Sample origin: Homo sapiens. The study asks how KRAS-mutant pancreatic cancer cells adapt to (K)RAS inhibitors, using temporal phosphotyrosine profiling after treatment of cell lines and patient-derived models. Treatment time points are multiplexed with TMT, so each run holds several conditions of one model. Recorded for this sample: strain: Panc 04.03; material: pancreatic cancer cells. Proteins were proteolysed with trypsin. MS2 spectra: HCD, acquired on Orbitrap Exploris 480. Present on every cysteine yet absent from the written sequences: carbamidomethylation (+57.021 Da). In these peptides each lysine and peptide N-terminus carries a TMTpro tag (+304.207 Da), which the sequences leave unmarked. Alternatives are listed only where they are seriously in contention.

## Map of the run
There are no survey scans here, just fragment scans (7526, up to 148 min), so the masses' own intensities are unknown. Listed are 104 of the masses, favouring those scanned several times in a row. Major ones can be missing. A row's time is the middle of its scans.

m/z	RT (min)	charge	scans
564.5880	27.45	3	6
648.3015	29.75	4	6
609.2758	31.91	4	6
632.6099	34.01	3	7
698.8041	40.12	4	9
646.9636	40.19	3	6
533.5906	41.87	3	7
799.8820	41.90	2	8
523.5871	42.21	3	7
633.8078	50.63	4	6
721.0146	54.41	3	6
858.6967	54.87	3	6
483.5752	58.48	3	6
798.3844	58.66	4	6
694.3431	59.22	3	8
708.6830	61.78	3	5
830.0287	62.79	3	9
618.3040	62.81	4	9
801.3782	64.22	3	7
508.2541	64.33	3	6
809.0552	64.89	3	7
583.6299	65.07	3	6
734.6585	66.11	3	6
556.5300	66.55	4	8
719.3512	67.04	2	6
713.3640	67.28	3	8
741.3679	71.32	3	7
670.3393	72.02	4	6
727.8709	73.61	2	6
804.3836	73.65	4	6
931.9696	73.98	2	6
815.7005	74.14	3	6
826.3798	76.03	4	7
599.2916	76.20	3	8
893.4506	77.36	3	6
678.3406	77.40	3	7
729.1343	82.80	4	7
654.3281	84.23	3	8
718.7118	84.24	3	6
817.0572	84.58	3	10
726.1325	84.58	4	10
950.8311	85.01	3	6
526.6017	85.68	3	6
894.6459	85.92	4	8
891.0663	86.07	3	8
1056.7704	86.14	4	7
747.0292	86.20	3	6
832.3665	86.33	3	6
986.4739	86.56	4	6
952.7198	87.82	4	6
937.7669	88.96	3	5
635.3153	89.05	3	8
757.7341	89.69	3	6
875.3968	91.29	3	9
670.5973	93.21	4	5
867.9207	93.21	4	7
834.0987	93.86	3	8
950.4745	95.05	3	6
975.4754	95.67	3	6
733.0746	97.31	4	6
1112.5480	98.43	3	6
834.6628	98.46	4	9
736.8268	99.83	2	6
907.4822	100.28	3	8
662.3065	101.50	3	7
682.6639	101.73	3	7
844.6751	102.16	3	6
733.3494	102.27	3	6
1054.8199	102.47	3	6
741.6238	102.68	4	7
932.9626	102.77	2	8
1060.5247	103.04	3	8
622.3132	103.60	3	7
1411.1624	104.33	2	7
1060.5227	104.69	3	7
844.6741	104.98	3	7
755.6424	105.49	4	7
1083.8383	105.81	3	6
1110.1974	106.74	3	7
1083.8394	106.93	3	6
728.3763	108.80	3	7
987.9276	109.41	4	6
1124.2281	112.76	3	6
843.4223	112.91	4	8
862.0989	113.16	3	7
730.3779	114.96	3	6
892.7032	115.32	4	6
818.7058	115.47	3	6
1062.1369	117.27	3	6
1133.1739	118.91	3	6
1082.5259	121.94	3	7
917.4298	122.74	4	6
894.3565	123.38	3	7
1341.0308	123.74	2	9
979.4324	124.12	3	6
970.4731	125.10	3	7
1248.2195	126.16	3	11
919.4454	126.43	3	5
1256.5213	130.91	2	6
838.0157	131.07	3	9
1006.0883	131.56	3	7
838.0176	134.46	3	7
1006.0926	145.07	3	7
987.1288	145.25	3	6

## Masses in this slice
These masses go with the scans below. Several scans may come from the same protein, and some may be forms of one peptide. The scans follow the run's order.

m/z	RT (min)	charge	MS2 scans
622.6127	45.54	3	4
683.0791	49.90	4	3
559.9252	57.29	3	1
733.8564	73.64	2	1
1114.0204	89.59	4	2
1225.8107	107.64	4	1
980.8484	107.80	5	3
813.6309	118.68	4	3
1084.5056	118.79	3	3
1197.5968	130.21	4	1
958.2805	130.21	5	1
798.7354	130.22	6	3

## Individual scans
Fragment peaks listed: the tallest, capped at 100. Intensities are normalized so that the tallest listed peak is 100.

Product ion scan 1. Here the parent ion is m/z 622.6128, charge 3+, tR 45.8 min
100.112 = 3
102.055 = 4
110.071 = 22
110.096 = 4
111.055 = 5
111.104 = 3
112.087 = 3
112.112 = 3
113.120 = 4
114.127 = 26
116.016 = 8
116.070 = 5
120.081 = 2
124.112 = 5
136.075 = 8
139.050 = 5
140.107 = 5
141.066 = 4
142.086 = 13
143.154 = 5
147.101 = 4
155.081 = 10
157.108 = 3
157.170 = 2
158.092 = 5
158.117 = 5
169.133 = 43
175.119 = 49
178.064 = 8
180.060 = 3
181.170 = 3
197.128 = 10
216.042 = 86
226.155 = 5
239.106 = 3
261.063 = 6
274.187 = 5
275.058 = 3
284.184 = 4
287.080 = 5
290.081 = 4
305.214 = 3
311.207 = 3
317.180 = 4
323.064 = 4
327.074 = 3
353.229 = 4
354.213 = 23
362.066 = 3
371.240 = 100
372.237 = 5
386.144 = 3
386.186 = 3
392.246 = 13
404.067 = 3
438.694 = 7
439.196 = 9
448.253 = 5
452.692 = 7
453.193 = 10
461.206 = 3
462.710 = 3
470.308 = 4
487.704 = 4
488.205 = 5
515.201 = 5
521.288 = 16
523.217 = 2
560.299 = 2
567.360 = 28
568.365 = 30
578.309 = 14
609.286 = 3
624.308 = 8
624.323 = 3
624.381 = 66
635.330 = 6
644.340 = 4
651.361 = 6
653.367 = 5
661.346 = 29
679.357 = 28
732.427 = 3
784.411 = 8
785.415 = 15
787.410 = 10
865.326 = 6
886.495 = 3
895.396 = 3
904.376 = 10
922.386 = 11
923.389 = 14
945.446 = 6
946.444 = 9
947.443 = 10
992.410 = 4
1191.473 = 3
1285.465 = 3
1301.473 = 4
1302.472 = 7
Peptide: SEGTY[+79.9663]CCGPVPVR, firm
From: Protein-glutamine gamma-glutamyltransferase 2 (TGM2, P21980)
Peak assignments:
m/z 102.055: imm. E
m/z 112.087: imm. R-NH3
m/z 136.075: imm. Y
m/z 155.081: int GP
m/z 157.108: y1-H2O
m/z 158.092: y1-NH3
m/z 169.133: int PV-CO
m/z 175.119: y1
m/z 197.128: int PV
m/z 216.042: imm. Y(ph)
m/z 274.187: y2
m/z 284.184: y5(2+)
m/z 305.214: intact tag
m/z 353.229: y3-H2O
m/z 354.213: y3-NH3
m/z 371.240: y3
m/z 392.246: b1
m/z 404.067: int Y[+79.9663]C
m/z 470.308: y4
m/z 521.288: b2
m/z 560.299: b3-H2O
m/z 567.360: y5
m/z 578.309: b3
m/z 624.381: y6
m/z 651.361: a4
m/z 661.346: b4-H2O
m/z 679.357: b4
m/z 784.411: y7
m/z 904.376: b5-H2O
m/z 922.386: b5

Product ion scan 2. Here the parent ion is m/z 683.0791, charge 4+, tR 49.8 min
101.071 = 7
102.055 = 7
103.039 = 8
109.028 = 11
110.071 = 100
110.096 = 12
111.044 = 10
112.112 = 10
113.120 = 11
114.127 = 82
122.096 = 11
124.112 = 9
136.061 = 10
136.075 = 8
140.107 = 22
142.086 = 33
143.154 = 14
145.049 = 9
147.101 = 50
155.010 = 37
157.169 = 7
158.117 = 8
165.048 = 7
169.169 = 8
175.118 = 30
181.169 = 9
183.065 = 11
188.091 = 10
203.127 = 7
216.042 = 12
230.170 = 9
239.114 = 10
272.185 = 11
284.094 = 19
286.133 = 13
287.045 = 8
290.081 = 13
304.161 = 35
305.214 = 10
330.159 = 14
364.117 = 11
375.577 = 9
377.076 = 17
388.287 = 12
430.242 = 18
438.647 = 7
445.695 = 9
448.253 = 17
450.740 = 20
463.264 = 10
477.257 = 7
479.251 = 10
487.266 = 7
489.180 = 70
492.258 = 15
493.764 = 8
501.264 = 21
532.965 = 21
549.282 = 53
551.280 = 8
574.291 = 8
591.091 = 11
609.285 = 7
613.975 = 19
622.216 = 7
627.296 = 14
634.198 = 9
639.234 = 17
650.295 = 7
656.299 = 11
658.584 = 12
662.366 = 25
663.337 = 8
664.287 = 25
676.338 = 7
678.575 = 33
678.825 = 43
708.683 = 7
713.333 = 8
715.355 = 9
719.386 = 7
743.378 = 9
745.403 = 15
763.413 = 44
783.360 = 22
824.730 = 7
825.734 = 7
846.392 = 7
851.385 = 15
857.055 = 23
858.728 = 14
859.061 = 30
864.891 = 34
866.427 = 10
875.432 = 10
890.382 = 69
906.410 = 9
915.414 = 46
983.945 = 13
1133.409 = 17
Peptide: EDITHTYKY[+79.9663]PEGSSEER, good
From: Protein-glutamine gamma-glutamyltransferase 2 (TGM2, P21980)
Peak assignments:
m/z 102.055: imm. E
m/z 110.071: imm. H
m/z 136.075: imm. Y
m/z 175.118: y1
m/z 216.042: imm. Y(ph)
m/z 239.114: int TH
m/z 304.161: y2
m/z 305.214: intact tag
m/z 445.695: y8(2+)
m/z 450.740: b5(2+)
m/z 492.258: b6-H2O(2+)
m/z 501.264: b6(2+)
m/z 532.965: b8(3+)
m/z 549.282: b2
m/z 613.975: b9(3+)
m/z 656.299: y13(3+)
m/z 658.584: p-H3PO4(4+)
m/z 662.366: b3
m/z 664.287: y6
m/z 676.338: int KY[+79.9663]
m/z 678.575: p-H2O(4+)
m/z 678.825: p-NH3(4+)
m/z 745.403: b4-H2O
m/z 763.413: b4
m/z 783.360: y10(2+)
m/z 864.891: y11(2+)
m/z 890.382: y8
m/z 906.410: y12-H2O(2+)
m/z 915.414: y12(2+)
m/z 983.945: y13(2+)
m/z 1133.409: y9

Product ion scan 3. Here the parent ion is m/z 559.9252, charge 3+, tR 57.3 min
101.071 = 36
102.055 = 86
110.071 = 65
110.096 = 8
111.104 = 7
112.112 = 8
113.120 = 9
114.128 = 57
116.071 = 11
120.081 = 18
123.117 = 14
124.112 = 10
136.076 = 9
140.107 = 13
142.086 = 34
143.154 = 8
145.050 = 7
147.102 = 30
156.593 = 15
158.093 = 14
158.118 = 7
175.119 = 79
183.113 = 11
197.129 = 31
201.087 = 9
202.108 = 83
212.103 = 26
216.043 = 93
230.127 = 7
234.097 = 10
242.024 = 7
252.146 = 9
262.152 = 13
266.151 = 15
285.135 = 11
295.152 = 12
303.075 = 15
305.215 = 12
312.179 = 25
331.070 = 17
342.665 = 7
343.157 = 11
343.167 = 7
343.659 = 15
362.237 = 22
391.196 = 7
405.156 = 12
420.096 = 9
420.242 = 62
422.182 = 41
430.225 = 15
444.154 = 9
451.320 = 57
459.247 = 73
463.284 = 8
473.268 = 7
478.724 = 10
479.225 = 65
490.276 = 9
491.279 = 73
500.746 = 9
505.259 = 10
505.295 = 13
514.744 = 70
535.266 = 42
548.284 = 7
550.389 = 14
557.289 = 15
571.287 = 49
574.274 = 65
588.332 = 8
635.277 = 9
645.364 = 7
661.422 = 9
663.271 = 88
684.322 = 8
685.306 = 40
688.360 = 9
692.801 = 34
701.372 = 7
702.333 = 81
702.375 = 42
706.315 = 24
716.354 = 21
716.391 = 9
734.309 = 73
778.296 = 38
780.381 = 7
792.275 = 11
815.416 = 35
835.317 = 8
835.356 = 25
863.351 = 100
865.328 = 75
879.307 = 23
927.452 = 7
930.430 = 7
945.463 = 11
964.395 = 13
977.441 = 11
Peptide: DY[+79.9663]AEIQDFHR, firm
From: Partitioning defective 3 homolog (PARD3, Q8TEW0)
Peak assignments:
m/z 101.071: imm. Q
m/z 102.055: imm. E
m/z 110.071: imm. H
m/z 120.081: imm. F
m/z 136.076: imm. Y
m/z 156.593: y2(2+)
m/z 158.093: y1-NH3
m/z 175.119: y1
m/z 216.043: imm. Y(ph)
m/z 230.127: y3(2+)
m/z 295.152: y2-NH3
m/z 305.215: intact tag
m/z 312.179: y2
m/z 342.665: y5-H2O(2+)
m/z 343.157: y5-NH3(2+)
m/z 420.242: b1
m/z 459.247: y3
m/z 574.274: y4
m/z 635.277: a2
m/z 663.271: b2
m/z 684.322: y5-H2O
m/z 685.306: y5-NH3
m/z 702.333: y5
m/z 706.315: a3
m/z 734.309: b3
m/z 815.416: y6
m/z 835.356: a4
m/z 863.351: b4

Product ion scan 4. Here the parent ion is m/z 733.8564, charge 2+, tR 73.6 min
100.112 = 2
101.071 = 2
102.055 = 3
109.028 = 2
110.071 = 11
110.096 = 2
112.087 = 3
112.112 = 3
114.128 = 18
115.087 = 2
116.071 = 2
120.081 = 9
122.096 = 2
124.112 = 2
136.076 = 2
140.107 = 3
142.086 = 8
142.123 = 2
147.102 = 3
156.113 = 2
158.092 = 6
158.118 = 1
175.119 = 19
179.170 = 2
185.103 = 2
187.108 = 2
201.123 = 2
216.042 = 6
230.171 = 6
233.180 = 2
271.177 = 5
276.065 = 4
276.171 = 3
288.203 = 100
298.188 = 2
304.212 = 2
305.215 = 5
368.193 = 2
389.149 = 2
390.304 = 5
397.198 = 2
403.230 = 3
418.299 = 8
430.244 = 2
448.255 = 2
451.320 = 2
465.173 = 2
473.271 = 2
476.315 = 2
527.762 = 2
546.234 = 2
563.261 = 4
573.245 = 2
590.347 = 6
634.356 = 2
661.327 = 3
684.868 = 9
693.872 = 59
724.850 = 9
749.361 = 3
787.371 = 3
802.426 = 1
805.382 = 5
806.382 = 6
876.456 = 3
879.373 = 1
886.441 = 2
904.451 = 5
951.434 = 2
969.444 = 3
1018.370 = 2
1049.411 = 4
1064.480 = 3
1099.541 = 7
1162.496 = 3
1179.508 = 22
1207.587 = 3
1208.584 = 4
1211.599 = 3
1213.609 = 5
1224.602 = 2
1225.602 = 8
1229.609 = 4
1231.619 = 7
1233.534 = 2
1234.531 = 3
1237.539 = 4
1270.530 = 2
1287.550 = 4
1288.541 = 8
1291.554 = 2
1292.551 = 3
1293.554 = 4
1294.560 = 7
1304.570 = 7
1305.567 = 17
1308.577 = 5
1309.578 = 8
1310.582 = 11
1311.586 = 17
Peptide: LY[+79.9663]GSVCDLR, firm
From: Tandem C2 domains nuclear protein (TC2N, Q8N9U0)
Peak assignments:
m/z 112.087: imm. R-NH3
m/z 136.076: imm. Y
m/z 158.092: y1-NH3
m/z 175.119: y1
m/z 216.042: imm. Y(ph)
m/z 271.177: y2-NH3
m/z 288.203: y2
m/z 305.215: intact tag
m/z 389.149: int CDL
m/z 390.304: a1
m/z 403.230: y3
m/z 418.299: b1
m/z 546.234: y4-NH3
m/z 563.261: y4
m/z 661.327: b2
m/z 684.868: p-H3PO4(2+)
m/z 724.850: p-H2O(2+)
m/z 749.361: y6
m/z 787.371: b4-H2O
m/z 805.382: b4
m/z 806.382: y7
m/z 876.456: a5
m/z 886.441: b5-H2O
m/z 904.451: b5
m/z 1049.411: y8
m/z 1064.480: b6
m/z 1179.508: b7

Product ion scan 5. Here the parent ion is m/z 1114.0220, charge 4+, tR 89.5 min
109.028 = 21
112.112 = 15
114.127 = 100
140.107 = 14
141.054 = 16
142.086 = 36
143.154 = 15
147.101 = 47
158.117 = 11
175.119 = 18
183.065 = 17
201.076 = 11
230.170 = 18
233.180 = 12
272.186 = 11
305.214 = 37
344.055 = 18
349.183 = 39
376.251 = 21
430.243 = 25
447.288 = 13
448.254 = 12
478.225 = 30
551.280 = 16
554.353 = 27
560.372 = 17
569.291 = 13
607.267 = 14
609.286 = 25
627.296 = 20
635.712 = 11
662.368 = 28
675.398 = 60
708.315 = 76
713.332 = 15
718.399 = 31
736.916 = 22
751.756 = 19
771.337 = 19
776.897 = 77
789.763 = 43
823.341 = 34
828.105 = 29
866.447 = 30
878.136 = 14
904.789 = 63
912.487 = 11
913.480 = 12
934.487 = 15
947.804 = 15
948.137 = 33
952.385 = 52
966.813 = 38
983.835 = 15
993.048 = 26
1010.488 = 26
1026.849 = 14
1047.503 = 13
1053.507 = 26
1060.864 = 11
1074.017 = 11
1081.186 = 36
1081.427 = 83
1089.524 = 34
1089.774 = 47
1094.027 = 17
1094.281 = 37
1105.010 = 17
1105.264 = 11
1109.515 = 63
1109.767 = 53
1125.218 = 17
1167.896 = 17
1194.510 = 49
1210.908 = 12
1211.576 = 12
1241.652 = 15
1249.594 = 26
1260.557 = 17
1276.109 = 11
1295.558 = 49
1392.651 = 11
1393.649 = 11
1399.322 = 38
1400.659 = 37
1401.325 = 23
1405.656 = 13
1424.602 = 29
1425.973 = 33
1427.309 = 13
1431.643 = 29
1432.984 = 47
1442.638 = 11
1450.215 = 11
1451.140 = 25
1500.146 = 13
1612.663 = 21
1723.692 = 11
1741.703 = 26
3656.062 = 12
Peptide: AAIDKSY[+79.9663]DKPAVDDDDEGMETLEEDTEESSR, fair / AAIDKS[+79.9663]YDKPAVDDDDEGMETLEEDTEESSR, speculative
The doubt is over which residue is modified.
From: Partitioning defective 3 homolog (PARD3, Q8TEW0)
Peak assignments, assuming the first:
m/z 175.119: y1
m/z 305.214: intact tag
m/z 349.183: y3
m/z 376.251: b1
m/z 447.288: b2
m/z 478.225: y4
m/z 554.353: b5(2+)
m/z 560.372: b3
m/z 607.267: y5
m/z 662.368: b9(3+)
m/z 675.398: b4
m/z 708.315: y6
m/z 718.399: b11(3+)
m/z 776.897: b8(2+)
m/z 789.763: b13(3+)
m/z 823.341: y7
m/z 828.105: b14(3+)
m/z 866.447: b15(3+)
m/z 904.789: b16(3+)
m/z 947.804: b17(3+)
m/z 948.137: b17(3+) 13C
m/z 952.385: y8
m/z 966.813: b18(3+)
m/z 993.048: b9(2+)
m/z 1010.488: b19(3+)
m/z 1053.507: b20(3+)
m/z 1081.427: y9
m/z 1089.524: p-H3PO4(4+)
m/z 1089.774: p-H3PO4(4+) 13C
m/z 1109.515: p-H2O(4+)
m/z 1109.767: p-NH3(4+)
m/z 1167.896: b23(3+)
m/z 1194.510: y10
m/z 1210.908: b24(3+)
m/z 1241.652: b14(2+)
m/z 1295.558: y11
m/z 1424.602: y12
m/z 1442.638: y23-NH3(2+)
m/z 1451.140: y23(2+)
m/z 1500.146: y24-NH3(2+)
m/z 1612.663: y14
m/z 1723.692: y15-H2O
m/z 1741.703: y15

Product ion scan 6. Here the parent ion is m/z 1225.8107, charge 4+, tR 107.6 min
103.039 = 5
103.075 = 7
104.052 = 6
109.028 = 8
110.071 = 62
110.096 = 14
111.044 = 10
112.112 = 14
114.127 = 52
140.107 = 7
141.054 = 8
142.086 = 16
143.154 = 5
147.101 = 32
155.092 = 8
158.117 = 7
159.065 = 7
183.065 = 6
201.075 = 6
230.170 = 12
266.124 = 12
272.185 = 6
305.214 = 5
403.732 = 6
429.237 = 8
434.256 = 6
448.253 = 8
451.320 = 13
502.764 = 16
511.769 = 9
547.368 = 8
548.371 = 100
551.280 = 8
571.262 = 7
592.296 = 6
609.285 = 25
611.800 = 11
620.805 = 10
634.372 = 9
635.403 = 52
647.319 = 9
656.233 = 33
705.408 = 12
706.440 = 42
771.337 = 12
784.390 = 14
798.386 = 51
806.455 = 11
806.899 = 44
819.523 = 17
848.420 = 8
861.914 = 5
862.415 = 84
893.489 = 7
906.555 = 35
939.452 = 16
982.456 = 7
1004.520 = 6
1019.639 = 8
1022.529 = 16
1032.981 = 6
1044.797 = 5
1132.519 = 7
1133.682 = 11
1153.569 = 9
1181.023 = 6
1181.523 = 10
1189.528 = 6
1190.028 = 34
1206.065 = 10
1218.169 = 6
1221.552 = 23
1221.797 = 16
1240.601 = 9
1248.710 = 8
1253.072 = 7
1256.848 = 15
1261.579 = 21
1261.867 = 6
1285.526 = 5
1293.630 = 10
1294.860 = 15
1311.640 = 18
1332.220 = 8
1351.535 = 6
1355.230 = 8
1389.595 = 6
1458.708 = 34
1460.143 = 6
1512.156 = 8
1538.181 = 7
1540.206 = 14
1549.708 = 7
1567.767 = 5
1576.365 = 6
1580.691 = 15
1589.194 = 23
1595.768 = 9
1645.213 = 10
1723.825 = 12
Peptide: ESLATSEMSAFHQPGPCEDPSCLTHGDY[+79.9663]YDNLSLASPK, tentative / ESLATSEMSAFHQPGPCEDPSCLTHGDYY[+79.9663]DNLSLASPK, tentative
The doubt is over which residue is modified.
From: LIM domain-containing protein 1 (LIMD1, Q9UGP4)
Peak assignments, assuming the first:
m/z 104.052: imm. M
m/z 110.071: imm. H
m/z 266.124: int HQ
m/z 305.214: intact tag
m/z 434.256: b1
m/z 451.320: y1
m/z 548.371: y2
m/z 634.372: b3
m/z 635.403: y3
m/z 656.233: int PGPCED
m/z 705.408: b4
m/z 706.440: y4
m/z 798.386: b12(2+)
m/z 806.455: b5
m/z 819.523: y5
m/z 862.415: b13(2+)
m/z 893.489: b6
m/z 906.555: y6
m/z 939.452: b15(2+)
m/z 982.456: y14(2+)
m/z 1004.520: b7-H2O
m/z 1019.639: y7
m/z 1022.529: b7
m/z 1032.981: y15(2+)
m/z 1132.519: b18(2+)
m/z 1133.682: y8
m/z 1153.569: b8
m/z 1181.023: b19-H2O(2+)
m/z 1181.523: b19-NH3(2+)
m/z 1190.028: b19(2+)
m/z 1218.169: b29(3+)
m/z 1221.552: p-NH3(4+)
m/z 1221.797: p-NH3(4+) 13C
m/z 1240.601: b9
m/z 1248.710: y9
m/z 1253.072: y19-NH3(2+)
m/z 1261.579: y19(2+)
m/z 1293.630: b10-H2O
m/z 1311.640: b10
m/z 1332.220: b32(3+)
m/z 1458.708: b11
m/z 1460.143: b24-H2O(2+)
m/z 1512.156: y23(2+)
m/z 1567.767: a12
m/z 1580.691: y25-NH3(2+)
m/z 1589.194: y25(2+)
m/z 1595.768: b12
m/z 1723.825: b13

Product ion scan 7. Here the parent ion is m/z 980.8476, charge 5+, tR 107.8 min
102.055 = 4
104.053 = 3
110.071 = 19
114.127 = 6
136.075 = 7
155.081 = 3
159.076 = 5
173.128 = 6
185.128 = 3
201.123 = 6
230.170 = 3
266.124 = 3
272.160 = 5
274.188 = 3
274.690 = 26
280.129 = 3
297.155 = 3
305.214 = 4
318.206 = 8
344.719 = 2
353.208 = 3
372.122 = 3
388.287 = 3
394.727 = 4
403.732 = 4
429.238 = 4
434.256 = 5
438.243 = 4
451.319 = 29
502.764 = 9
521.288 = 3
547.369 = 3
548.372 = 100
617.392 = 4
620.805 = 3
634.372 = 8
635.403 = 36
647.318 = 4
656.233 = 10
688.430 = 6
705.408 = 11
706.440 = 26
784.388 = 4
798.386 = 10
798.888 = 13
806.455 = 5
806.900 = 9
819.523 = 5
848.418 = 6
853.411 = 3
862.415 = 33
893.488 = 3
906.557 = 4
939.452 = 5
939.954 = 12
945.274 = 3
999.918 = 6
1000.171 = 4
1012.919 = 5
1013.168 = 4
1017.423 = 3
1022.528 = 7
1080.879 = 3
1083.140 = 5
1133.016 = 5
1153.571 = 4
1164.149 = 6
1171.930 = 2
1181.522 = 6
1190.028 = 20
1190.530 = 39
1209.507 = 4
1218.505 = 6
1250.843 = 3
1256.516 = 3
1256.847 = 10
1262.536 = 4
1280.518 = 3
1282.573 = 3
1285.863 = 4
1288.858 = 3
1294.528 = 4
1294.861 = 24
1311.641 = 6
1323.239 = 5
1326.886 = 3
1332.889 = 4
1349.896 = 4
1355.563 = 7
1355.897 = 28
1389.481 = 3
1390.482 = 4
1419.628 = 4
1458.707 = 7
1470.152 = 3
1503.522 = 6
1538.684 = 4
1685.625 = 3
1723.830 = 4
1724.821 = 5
Peptide: ESLATSEMSAFHQPGPCEDPSCLTHGDYY[+79.9663]DNLSLASPK, tentative / ESLATSEMSAFHQPGPCEDPSCLTHGDY[+79.9663]YDNLSLASPK, tentative / ESLATSEMSAFHQPGPCEDPSCLT[+79.9663]HGDYYDNLSLASPK, speculative / ESLATSEMSAFHQPGPCEDPS[+79.9663]CLTHGDYYDNLSLASPK, speculative
The doubt is over which residue is modified.
From: LIM domain-containing protein 1 (LIMD1, Q9UGP4)
Peak assignments, assuming the first:
m/z 102.055: imm. E
m/z 104.053: imm. M
m/z 110.071: imm. H
m/z 136.075: imm. Y
m/z 155.081: int PG
m/z 159.076: int SA
m/z 173.128: int SL-CO
m/z 185.128: int LA
m/z 201.123: int SL
m/z 266.124: int HQ
m/z 272.160: int SLA
m/z 274.690: y2(2+)
m/z 305.214: intact tag
m/z 318.206: y3(2+)
m/z 344.719: y4-H2O(2+)
m/z 434.256: b1
m/z 451.319: y1
m/z 521.288: b2
m/z 548.372: y2
m/z 617.392: y3-H2O
m/z 634.372: b3
m/z 635.403: y3
m/z 656.233: int PGPCED
m/z 688.430: y4-H2O
m/z 705.408: b4
m/z 706.440: y4
m/z 798.386: b12(2+)
m/z 798.888: b12(2+) 13C
m/z 806.455: b5
m/z 819.523: y5
m/z 853.411: b13-H2O(2+)
m/z 862.415: b13(2+)
m/z 893.488: b6
m/z 906.557: y6
m/z 939.452: b15(2+)
m/z 939.954: b15(2+) 13C
m/z 1022.528: b7
m/z 1153.571: b8
m/z 1181.522: b19-NH3(2+)
m/z 1190.028: b19(2+)
m/z 1190.530: b19(2+) 13C
m/z 1256.516: b30(3+)
m/z 1256.847: b30(3+) 13C
m/z 1294.528: b31(3+)
m/z 1311.641: b10
m/z 1458.707: b11
m/z 1723.830: b13
m/z 1724.821: b13 13C

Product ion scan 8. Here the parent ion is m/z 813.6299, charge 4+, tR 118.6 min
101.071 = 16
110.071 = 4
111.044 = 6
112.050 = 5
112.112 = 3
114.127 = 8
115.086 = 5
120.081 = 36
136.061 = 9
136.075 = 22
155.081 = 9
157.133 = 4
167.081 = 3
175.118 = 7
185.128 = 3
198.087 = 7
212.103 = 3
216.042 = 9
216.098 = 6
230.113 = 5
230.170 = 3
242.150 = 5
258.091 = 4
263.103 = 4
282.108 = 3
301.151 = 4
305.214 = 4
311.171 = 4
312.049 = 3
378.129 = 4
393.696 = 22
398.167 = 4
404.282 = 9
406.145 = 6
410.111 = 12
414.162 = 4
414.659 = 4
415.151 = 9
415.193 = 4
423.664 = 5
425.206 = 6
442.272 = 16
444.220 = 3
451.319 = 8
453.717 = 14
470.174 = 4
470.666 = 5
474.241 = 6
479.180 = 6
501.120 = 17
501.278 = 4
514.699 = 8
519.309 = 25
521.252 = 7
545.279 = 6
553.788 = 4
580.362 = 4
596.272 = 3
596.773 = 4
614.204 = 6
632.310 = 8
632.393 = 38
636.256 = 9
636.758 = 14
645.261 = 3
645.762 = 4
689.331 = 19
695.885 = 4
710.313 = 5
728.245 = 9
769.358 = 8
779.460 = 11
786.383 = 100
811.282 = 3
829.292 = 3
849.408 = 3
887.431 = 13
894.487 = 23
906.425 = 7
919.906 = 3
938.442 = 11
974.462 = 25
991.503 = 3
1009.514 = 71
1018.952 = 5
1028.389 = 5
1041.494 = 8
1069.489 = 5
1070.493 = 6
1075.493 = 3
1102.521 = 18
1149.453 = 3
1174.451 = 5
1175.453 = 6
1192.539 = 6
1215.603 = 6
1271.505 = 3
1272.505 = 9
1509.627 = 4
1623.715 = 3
Peptide: VDLFDDPCY[+79.9663]INTQALQSTPGSAGNQR, firm
From: SHC-transforming protein 4 (SHC4, Q6S5L8)
Peak assignments:
m/z 101.071: imm. Q
m/z 120.081: imm. F
m/z 136.075: imm. Y
m/z 155.081: int PG
m/z 157.133: int AL-CO
m/z 175.118: y1
m/z 185.128: int AL
m/z 198.087: int NT-H2O
m/z 212.103: int TQ-H2O
m/z 216.042: imm. Y(ph)
m/z 216.098: int NT
m/z 230.113: int TQ
m/z 242.150: int LQ
m/z 258.091: int PC
m/z 263.103: int FD
m/z 301.151: int TQA
m/z 305.214: intact tag
m/z 378.129: int FDD
m/z 393.696: y8(2+)
m/z 404.282: b1
m/z 415.193: int NTQA
m/z 444.220: y9(2+)
m/z 474.241: y4
m/z 501.120: int PCY[+79.9663]
m/z 519.309: b2
m/z 545.279: y5
m/z 614.204: int PCY[+79.9663]I
m/z 632.310: y6
m/z 632.393: b3
m/z 689.331: y7
m/z 728.245: int PCY[+79.9663]IN
m/z 769.358: y8-NH3
m/z 779.460: b4
m/z 786.383: y8
m/z 829.292: int PCY[+79.9663]INT
m/z 887.431: y9
m/z 894.487: b5
m/z 974.462: y10
m/z 991.503: b6-H2O
m/z 1009.514: b6
m/z 1102.521: y11
m/z 1215.603: y12
m/z 1509.627: b9

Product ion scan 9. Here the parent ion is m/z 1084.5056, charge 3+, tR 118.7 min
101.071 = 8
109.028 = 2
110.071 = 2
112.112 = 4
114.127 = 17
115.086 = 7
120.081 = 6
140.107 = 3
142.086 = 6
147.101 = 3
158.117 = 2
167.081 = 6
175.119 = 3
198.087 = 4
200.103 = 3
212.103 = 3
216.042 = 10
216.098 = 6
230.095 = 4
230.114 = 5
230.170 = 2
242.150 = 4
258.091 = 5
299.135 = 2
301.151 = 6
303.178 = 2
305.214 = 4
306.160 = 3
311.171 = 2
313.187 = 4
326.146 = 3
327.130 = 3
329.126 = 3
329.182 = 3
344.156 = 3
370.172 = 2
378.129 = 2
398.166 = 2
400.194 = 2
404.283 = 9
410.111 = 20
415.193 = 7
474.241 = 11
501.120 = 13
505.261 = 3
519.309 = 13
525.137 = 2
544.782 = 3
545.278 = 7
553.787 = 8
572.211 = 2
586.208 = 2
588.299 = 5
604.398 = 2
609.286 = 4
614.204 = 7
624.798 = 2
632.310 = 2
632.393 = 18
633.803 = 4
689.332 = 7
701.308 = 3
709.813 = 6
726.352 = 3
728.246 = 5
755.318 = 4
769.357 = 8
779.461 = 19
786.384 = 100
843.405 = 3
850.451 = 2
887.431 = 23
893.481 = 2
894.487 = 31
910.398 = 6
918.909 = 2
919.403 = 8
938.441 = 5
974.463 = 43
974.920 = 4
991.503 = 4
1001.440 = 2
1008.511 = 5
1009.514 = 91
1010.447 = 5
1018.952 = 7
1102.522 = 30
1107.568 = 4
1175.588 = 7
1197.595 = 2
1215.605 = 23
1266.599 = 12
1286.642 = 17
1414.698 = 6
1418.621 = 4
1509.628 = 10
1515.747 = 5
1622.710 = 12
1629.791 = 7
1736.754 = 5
Same neutral mass as scan 8, in a different charge state and at about the same time. The peaks in common include scan 8's y5, y6, y7, y8, y9, y10, y11 and y12.
Peptide: VDLFDDPCY[+79.9663]INTQALQSTPGSAGNQR, firm
From: SHC-transforming protein 4 (SHC4, Q6S5L8)
Peak assignments:
m/z 101.071: imm. Q
m/z 120.081: imm. F
m/z 175.119: y1
m/z 198.087: int NT-H2O
m/z 200.103: int QA
m/z 212.103: int TQ-H2O
m/z 216.042: imm. Y(ph)
m/z 216.098: int NT
m/z 230.095: int PC-CO
m/z 230.114: int TQ
m/z 242.150: int LQ
m/z 258.091: int PC
m/z 301.151: int TQA
m/z 303.178: y2
m/z 305.214: intact tag
m/z 311.171: int INT-H2O
m/z 313.187: int QAL
m/z 326.146: int NTQ-H2O
m/z 329.182: int INT
m/z 344.156: int NTQ
m/z 370.172: int PGSAG
m/z 378.129: int FDD
m/z 400.194: y3-NH3
m/z 404.283: b1
m/z 415.193: int NTQA
m/z 474.241: y4
m/z 501.120: int PCY[+79.9663]
m/z 519.309: b2
m/z 545.278: y5
m/z 572.211: int Y[+79.9663]INT
m/z 604.398: a3
m/z 614.204: int PCY[+79.9663]I
m/z 632.310: y6
m/z 632.393: b3
m/z 689.332: y7
m/z 728.246: int PCY[+79.9663]IN
m/z 769.357: y8-NH3
m/z 779.461: b4
m/z 786.384: y8
m/z 887.431: y9
m/z 894.487: b5
m/z 974.463: y10
m/z 991.503: b6-H2O
m/z 1009.514: b6
m/z 1102.522: y11
m/z 1197.595: y12-H2O
m/z 1215.605: y12
m/z 1266.599: b8
m/z 1286.642: y13
m/z 1414.698: y14
m/z 1509.628: b9
m/z 1515.747: y15
m/z 1622.710: b10
m/z 1629.791: y16
m/z 1736.754: b11

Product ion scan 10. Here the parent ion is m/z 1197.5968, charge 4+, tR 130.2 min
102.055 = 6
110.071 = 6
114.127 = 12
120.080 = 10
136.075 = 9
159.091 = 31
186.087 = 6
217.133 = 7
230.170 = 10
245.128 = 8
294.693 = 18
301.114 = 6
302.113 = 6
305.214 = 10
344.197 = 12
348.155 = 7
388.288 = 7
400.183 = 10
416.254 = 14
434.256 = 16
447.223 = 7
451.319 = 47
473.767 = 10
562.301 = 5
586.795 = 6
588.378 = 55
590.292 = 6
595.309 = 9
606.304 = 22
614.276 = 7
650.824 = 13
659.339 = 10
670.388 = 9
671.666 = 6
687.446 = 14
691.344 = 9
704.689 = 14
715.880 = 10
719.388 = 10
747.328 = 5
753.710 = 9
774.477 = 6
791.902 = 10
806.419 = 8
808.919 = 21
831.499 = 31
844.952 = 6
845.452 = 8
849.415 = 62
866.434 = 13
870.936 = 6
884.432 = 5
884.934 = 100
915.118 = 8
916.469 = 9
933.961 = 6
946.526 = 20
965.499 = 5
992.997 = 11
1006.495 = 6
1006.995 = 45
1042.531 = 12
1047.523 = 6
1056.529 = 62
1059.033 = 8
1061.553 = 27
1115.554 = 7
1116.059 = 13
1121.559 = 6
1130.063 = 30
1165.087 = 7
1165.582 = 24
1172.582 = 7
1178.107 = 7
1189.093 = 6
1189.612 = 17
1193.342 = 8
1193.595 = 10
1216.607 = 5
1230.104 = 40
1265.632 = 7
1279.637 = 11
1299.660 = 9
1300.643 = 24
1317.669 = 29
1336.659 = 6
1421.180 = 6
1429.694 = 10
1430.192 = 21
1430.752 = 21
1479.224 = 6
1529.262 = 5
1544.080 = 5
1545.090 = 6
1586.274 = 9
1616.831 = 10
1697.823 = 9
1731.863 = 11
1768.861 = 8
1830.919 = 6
Peptide: EGDLSTKY[+79.9663]DAPFVFAEVNADVVDWIQQDDGSVHK, firm
From: Protein-glutamine gamma-glutamyltransferase 2 (TGM2, P21980)
Peak assignments:
m/z 102.055: imm. E
m/z 110.071: imm. H
m/z 120.080: imm. F
m/z 136.075: imm. Y
m/z 159.091: imm. W
m/z 186.087: int NA
m/z 217.133: int PF-CO
m/z 245.128: int PF
m/z 294.693: y2(2+)
m/z 301.114: int NAD
m/z 302.113: int DW
m/z 305.214: intact tag
m/z 344.197: int PFV
m/z 348.155: int FAE
m/z 400.183: int VNAD
m/z 416.254: y5(2+)
m/z 434.256: b1
m/z 447.223: int VFAE
m/z 451.319: y1
m/z 473.767: y6(2+)
m/z 562.301: int PFVFA
m/z 586.795: y8-NH3(2+)
m/z 588.378: y2
m/z 595.309: y8(2+)
m/z 606.304: b3
m/z 650.824: y9-NH3(2+)
m/z 659.339: y9(2+)
m/z 670.388: b7(2+)
m/z 687.446: y3
m/z 691.344: int PFVFAE
m/z 715.880: y10(2+)
m/z 719.388: b4
m/z 774.477: y4
m/z 791.902: b8(2+)
m/z 806.419: b5
m/z 808.919: y11(2+)
m/z 831.499: y5
m/z 849.415: b9(2+)
m/z 866.434: y12(2+)
m/z 884.934: b10(2+)
m/z 946.526: y6
m/z 965.499: y14(2+)
m/z 1006.995: b12(2+)
m/z 1047.523: b13-H2O(2+)
m/z 1056.529: b13(2+)
m/z 1061.553: y7
m/z 1115.554: y17(2+)
m/z 1116.059: y17(2+) 13C
m/z 1121.559: b14-NH3(2+)
m/z 1130.063: b14(2+)
m/z 1165.087: y18(2+)
m/z 1165.582: b15(2+)
m/z 1172.582: y8-NH3
m/z 1189.612: y8
m/z 1193.342: p-NH3(4+)
m/z 1193.595: p-NH3(4+) 13C
m/z 1230.104: b16(2+)
m/z 1279.637: b17(2+)
m/z 1299.660: y9-H2O
m/z 1300.643: y9-NH3
m/z 1317.669: y9
m/z 1336.659: b18(2+)
m/z 1421.180: b20-NH3(2+)
m/z 1429.694: b20(2+)
m/z 1430.192: b20(2+) 13C
m/z 1430.752: y10
m/z 1479.224: b21(2+)
m/z 1586.274: b23(2+)
m/z 1616.831: y11
m/z 1697.823: b9
m/z 1731.863: y12
m/z 1768.861: b10
m/z 1830.919: y13

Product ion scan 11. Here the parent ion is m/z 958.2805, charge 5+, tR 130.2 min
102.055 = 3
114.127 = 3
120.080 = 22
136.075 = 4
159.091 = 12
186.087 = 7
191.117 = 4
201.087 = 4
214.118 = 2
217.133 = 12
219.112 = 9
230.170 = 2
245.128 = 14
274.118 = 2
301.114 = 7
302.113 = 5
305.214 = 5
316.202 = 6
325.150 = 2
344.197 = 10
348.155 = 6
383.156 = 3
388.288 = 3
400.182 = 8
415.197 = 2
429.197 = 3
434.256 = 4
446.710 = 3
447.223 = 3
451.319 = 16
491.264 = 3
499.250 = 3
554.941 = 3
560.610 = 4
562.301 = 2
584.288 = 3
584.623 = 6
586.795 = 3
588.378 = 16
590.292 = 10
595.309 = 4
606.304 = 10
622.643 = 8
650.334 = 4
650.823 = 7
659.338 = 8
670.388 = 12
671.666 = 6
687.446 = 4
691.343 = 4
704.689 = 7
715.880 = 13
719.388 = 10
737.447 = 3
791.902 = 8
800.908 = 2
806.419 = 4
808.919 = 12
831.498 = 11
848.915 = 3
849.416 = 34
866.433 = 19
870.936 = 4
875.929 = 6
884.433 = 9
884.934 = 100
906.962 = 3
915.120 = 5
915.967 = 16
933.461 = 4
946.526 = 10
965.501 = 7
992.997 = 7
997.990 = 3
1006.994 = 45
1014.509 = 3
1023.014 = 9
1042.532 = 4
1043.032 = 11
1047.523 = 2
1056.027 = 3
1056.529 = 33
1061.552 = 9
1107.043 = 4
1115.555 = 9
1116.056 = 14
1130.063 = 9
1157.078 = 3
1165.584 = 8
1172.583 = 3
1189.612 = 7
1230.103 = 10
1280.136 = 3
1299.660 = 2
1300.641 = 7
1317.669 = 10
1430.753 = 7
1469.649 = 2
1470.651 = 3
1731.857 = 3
The same neutral mass as scan 10, in a different charge state and at about the same time. Recurring here: scan 10's y9(2+), y10, y10(2+), y11(2+), y12, y12(2+), y14(2+) and y17(2+).
Peptide: EGDLSTKY[+79.9663]DAPFVFAEVNADVVDWIQQDDGSVHK, firm
From: Protein-glutamine gamma-glutamyltransferase 2 (TGM2, P21980)
Peak assignments:
m/z 102.055: imm. E
m/z 120.080: imm. F
m/z 136.075: imm. Y
m/z 159.091: imm. W
m/z 186.087: int NA
m/z 191.117: int FA-CO
m/z 201.087: int AE
m/z 214.118: int VN
m/z 217.133: int PF-CO
m/z 219.112: int FA
m/z 245.128: int PF
m/z 274.118: int DW-CO
m/z 301.114: int NAD
m/z 302.113: int DW
m/z 305.214: intact tag
m/z 344.197: int PFV
m/z 348.155: int FAE
m/z 400.182: int VNAD
m/z 415.197: int DWI
m/z 429.197: int DVVD
m/z 434.256: b1
m/z 447.223: int VFAE
m/z 451.319: y1
m/z 491.264: int PFVF
m/z 562.301: int PFVFA
m/z 586.795: y8-NH3(2+)
m/z 588.378: y2
m/z 595.309: y8(2+)
m/z 606.304: b3
m/z 650.334: y9-H2O(2+)
m/z 650.823: y9-NH3(2+)
m/z 659.338: y9(2+)
m/z 670.388: b7(2+)
m/z 687.446: y3
m/z 691.343: int PFVFAE
m/z 715.880: y10(2+)
m/z 719.388: b4
m/z 791.902: b8(2+)
m/z 806.419: b5
m/z 808.919: y11(2+)
m/z 831.498: y5
m/z 849.416: b9(2+)
m/z 866.433: y12(2+)
m/z 875.929: b10-H2O(2+)
m/z 884.934: b10(2+)
m/z 906.962: y13-H2O(2+)
m/z 915.967: y13(2+)
m/z 933.461: b11(2+)
m/z 946.526: y6
m/z 965.501: y14(2+)
m/z 997.990: b12-H2O(2+)
m/z 1006.994: b12(2+)
m/z 1014.509: y15-NH3(2+)
m/z 1023.014: y15(2+)
m/z 1047.523: b13-H2O(2+)
m/z 1056.529: b13(2+)
m/z 1061.552: y7
m/z 1107.043: y17-NH3(2+)
m/z 1115.555: y17(2+)
m/z 1116.056: y17(2+) 13C
m/z 1130.063: b14(2+)
m/z 1157.078: b15-NH3(2+)
m/z 1165.584: b15(2+)
m/z 1172.583: y8-NH3
m/z 1189.612: y8
m/z 1230.103: b16(2+)
m/z 1299.660: y9-H2O
m/z 1300.641: y9-NH3
m/z 1317.669: y9
m/z 1430.753: y10
m/z 1731.857: y12

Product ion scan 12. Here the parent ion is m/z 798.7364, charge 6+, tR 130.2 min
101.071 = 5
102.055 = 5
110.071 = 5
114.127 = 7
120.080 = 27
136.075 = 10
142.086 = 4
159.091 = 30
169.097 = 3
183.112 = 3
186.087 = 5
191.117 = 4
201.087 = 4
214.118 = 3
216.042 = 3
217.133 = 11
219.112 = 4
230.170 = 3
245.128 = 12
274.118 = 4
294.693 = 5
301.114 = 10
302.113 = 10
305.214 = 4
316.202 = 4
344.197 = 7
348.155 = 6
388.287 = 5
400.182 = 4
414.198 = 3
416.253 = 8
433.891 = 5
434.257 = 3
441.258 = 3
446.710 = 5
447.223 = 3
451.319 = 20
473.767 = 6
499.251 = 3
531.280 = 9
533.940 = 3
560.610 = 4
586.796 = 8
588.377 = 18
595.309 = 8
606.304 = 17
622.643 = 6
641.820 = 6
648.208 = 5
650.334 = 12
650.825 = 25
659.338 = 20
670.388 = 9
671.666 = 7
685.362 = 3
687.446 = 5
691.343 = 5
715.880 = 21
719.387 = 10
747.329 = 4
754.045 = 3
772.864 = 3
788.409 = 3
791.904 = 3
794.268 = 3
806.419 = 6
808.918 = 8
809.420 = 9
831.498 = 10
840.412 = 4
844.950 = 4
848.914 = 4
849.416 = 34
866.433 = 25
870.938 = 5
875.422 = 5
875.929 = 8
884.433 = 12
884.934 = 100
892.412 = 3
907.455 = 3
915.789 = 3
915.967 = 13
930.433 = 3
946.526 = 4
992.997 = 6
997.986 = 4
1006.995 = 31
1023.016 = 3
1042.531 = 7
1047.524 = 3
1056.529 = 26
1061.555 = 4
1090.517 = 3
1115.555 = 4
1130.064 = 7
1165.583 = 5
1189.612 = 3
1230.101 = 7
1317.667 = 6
Same neutral mass as scan 11, in a different charge state and at about the same time. The peaks in common include scan 11's y9, y9(2+), y10(2+), y11(2+), y12(2+), y13(2+), y15(2+) and y17(2+).
Peptide: EGDLSTKY[+79.9663]DAPFVFAEVNADVVDWIQQDDGSVHK, firm
From: Protein-glutamine gamma-glutamyltransferase 2 (TGM2, P21980)
Peak assignments:
m/z 101.071: imm. Q
m/z 102.055: imm. E
m/z 110.071: imm. H
m/z 120.080: imm. F
m/z 136.075: imm. Y
m/z 159.091: imm. W
m/z 169.097: int AP
m/z 186.087: int NA
m/z 191.117: int FA-CO
m/z 201.087: int AE
m/z 214.118: int VN
m/z 216.042: imm. Y(ph)
m/z 217.133: int PF-CO
m/z 219.112: int FA
m/z 245.128: int PF
m/z 274.118: int DW-CO
m/z 294.693: y2(2+)
m/z 301.114: int NAD
m/z 302.113: int DW
m/z 305.214: intact tag
m/z 344.197: int PFV
m/z 348.155: int FAE
m/z 400.182: int VNAD
m/z 414.198: int AEVN
m/z 416.253: y5(2+)
m/z 434.257: b1
m/z 447.223: int VFAE
m/z 451.319: y1
m/z 473.767: y6(2+)
m/z 531.280: y7(2+)
m/z 586.796: y8-NH3(2+)
m/z 588.377: y2
m/z 595.309: y8(2+)
m/z 606.304: b3
m/z 650.334: y9-H2O(2+)
m/z 650.825: y9-NH3(2+)
m/z 659.338: y9(2+)
m/z 670.388: b7(2+)
m/z 687.446: y3
m/z 691.343: int PFVFAE
m/z 715.880: y10(2+)
m/z 719.387: b4
m/z 788.409: b5-H2O
m/z 791.904: b8(2+)
m/z 806.419: b5
m/z 808.918: y11(2+)
m/z 809.420: y11(2+) 13C
m/z 831.498: y5
m/z 840.412: b9-H2O(2+)
m/z 849.416: b9(2+)
m/z 866.433: y12(2+)
m/z 875.929: b10-H2O(2+)
m/z 884.934: b10(2+)
m/z 892.412: int TKY[+79.9663]D
m/z 915.967: y13(2+)
m/z 946.526: y6
m/z 997.986: b12-H2O(2+)
m/z 1006.995: b12(2+)
m/z 1023.016: y15(2+)
m/z 1047.524: b13-H2O(2+)
m/z 1056.529: b13(2+)
m/z 1061.555: y7
m/z 1115.555: y17(2+)
m/z 1130.064: b14(2+)
m/z 1165.583: b15(2+)
m/z 1189.612: y8
m/z 1230.101: b16(2+)
m/z 1317.667: y9

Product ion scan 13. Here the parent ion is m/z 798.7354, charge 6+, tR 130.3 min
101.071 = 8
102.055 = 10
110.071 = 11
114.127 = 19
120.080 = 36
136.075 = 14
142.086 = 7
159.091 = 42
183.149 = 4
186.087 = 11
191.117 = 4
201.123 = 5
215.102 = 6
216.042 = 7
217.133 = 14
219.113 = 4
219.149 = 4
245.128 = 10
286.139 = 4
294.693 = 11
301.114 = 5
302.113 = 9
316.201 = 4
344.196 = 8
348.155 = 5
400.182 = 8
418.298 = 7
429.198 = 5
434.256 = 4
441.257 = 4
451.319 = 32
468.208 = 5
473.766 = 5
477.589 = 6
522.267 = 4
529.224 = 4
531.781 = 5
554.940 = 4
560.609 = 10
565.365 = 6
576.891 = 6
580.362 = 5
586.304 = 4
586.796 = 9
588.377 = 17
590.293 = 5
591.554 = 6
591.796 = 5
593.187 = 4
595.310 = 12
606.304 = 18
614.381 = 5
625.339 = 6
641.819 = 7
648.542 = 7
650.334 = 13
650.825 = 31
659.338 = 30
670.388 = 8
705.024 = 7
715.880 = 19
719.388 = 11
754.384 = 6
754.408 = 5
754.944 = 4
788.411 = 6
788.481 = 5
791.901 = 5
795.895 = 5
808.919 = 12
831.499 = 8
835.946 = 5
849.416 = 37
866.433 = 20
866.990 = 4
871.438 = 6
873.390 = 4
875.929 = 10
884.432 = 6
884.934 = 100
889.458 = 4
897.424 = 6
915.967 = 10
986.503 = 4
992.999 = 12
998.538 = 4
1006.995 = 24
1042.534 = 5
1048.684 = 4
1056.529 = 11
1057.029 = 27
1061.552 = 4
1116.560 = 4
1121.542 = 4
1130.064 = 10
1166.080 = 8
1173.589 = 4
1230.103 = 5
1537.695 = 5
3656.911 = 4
Same neutral mass as scan 11, in a different charge state and at about the same time. Shared peaks include scan 11's y5, y7, y8(2+), y9(2+), y10(2+), y11(2+), y12(2+) and y13(2+).
Peptide: EGDLSTKY[+79.9663]DAPFVFAEVNADVVDWIQQDDGSVHK, firm
From: Protein-glutamine gamma-glutamyltransferase 2 (TGM2, P21980)
Peak assignments:
m/z 101.071: imm. Q
m/z 102.055: imm. E
m/z 110.071: imm. H
m/z 120.080: imm. F
m/z 136.075: imm. Y
m/z 159.091: imm. W
m/z 186.087: int NA
m/z 191.117: int FA-CO
m/z 201.123: int LS
m/z 215.102: int DV
m/z 216.042: imm. Y(ph)
m/z 217.133: int PF-CO
m/z 219.113: int FA
m/z 245.128: int PF
m/z 286.139: int GDL
m/z 294.693: y2(2+)
m/z 301.114: int NAD
m/z 302.113: int DW
m/z 344.196: int PFV
m/z 348.155: int FAE
m/z 400.182: int VNAD
m/z 429.198: int DVVD
m/z 434.256: b1
m/z 451.319: y1
m/z 473.766: y6(2+)
m/z 477.589: y10(3+)
m/z 586.304: y8-H2O(2+)
m/z 586.796: y8-NH3(2+)
m/z 588.377: y2
m/z 595.310: y8(2+)
m/z 606.304: b3
m/z 650.334: y9-H2O(2+)
m/z 650.825: y9-NH3(2+)
m/z 659.338: y9(2+)
m/z 670.388: b7(2+)
m/z 715.880: y10(2+)
m/z 719.388: b4
m/z 788.411: b5-H2O
m/z 791.901: b8(2+)
m/z 795.895: p-NH3(6+)
m/z 808.919: y11(2+)
m/z 831.499: y5
m/z 849.416: b9(2+)
m/z 866.433: y12(2+)
m/z 875.929: b10-H2O(2+)
m/z 884.934: b10(2+)
m/z 889.458: b6-H2O
m/z 915.967: y13(2+)
m/z 1006.995: b12(2+)
m/z 1056.529: b13(2+)
m/z 1061.552: y7
m/z 1121.542: b14-NH3(2+)
m/z 1130.064: b14(2+)
m/z 1230.103: b16(2+)

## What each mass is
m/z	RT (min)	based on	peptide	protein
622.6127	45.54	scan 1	SEGTY[+79.9663]CCGPVPVR	TGM2
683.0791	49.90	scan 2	EDITHTYKY[+79.9663]PEGSSEER	TGM2
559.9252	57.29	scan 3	DY[+79.9663]AEIQDFHR	PARD3
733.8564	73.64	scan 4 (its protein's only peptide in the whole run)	LY[+79.9663]GSVCDLR	TC2N (rests on one peptide)
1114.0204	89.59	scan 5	AAIDKSY[+79.9663]DKPAVDDDDEGMETLEEDTEESSR (site uncertain)	PARD3
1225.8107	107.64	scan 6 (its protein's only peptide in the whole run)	ESLATSEMSAFHQPGPCEDPSCLTHGDY[+79.9663]YDNLSLASPK (site uncertain)	LIMD1 (rests on one peptide)
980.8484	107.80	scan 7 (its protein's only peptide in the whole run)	ESLATSEMSAFHQPGPCEDPSCLTHGDYY[+79.9663]DNLSLASPK (site uncertain)	LIMD1 (rests on one peptide)
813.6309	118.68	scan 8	VDLFDDPCY[+79.9663]INTQALQSTPGSAGNQR	SHC4
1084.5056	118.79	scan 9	VDLFDDPCY[+79.9663]INTQALQSTPGSAGNQR	SHC4
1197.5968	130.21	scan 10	EGDLSTKY[+79.9663]DAPFVFAEVNADVVDWIQQDDGSVHK	TGM2
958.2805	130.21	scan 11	EGDLSTKY[+79.9663]DAPFVFAEVNADVVDWIQQDDGSVHK	TGM2
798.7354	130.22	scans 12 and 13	EGDLSTKY[+79.9663]DAPFVFAEVNADVVDWIQQDDGSVHK	TGM2

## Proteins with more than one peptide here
- Scans 1, 2, 10, 11, 12 and 13: 3 peptides of Protein-glutamine gamma-glutamyltransferase 2 (TGM2, P21980). These scans cover residues 365-377, 381-414 and 437-453 of its 687 residues.
- Scans 3 and 5: 2 peptides of Partitioning defective 3 homolog (PARD3, Q8TEW0). These scans cover residues 927-957 and 1079-1088 of its 1356 residues.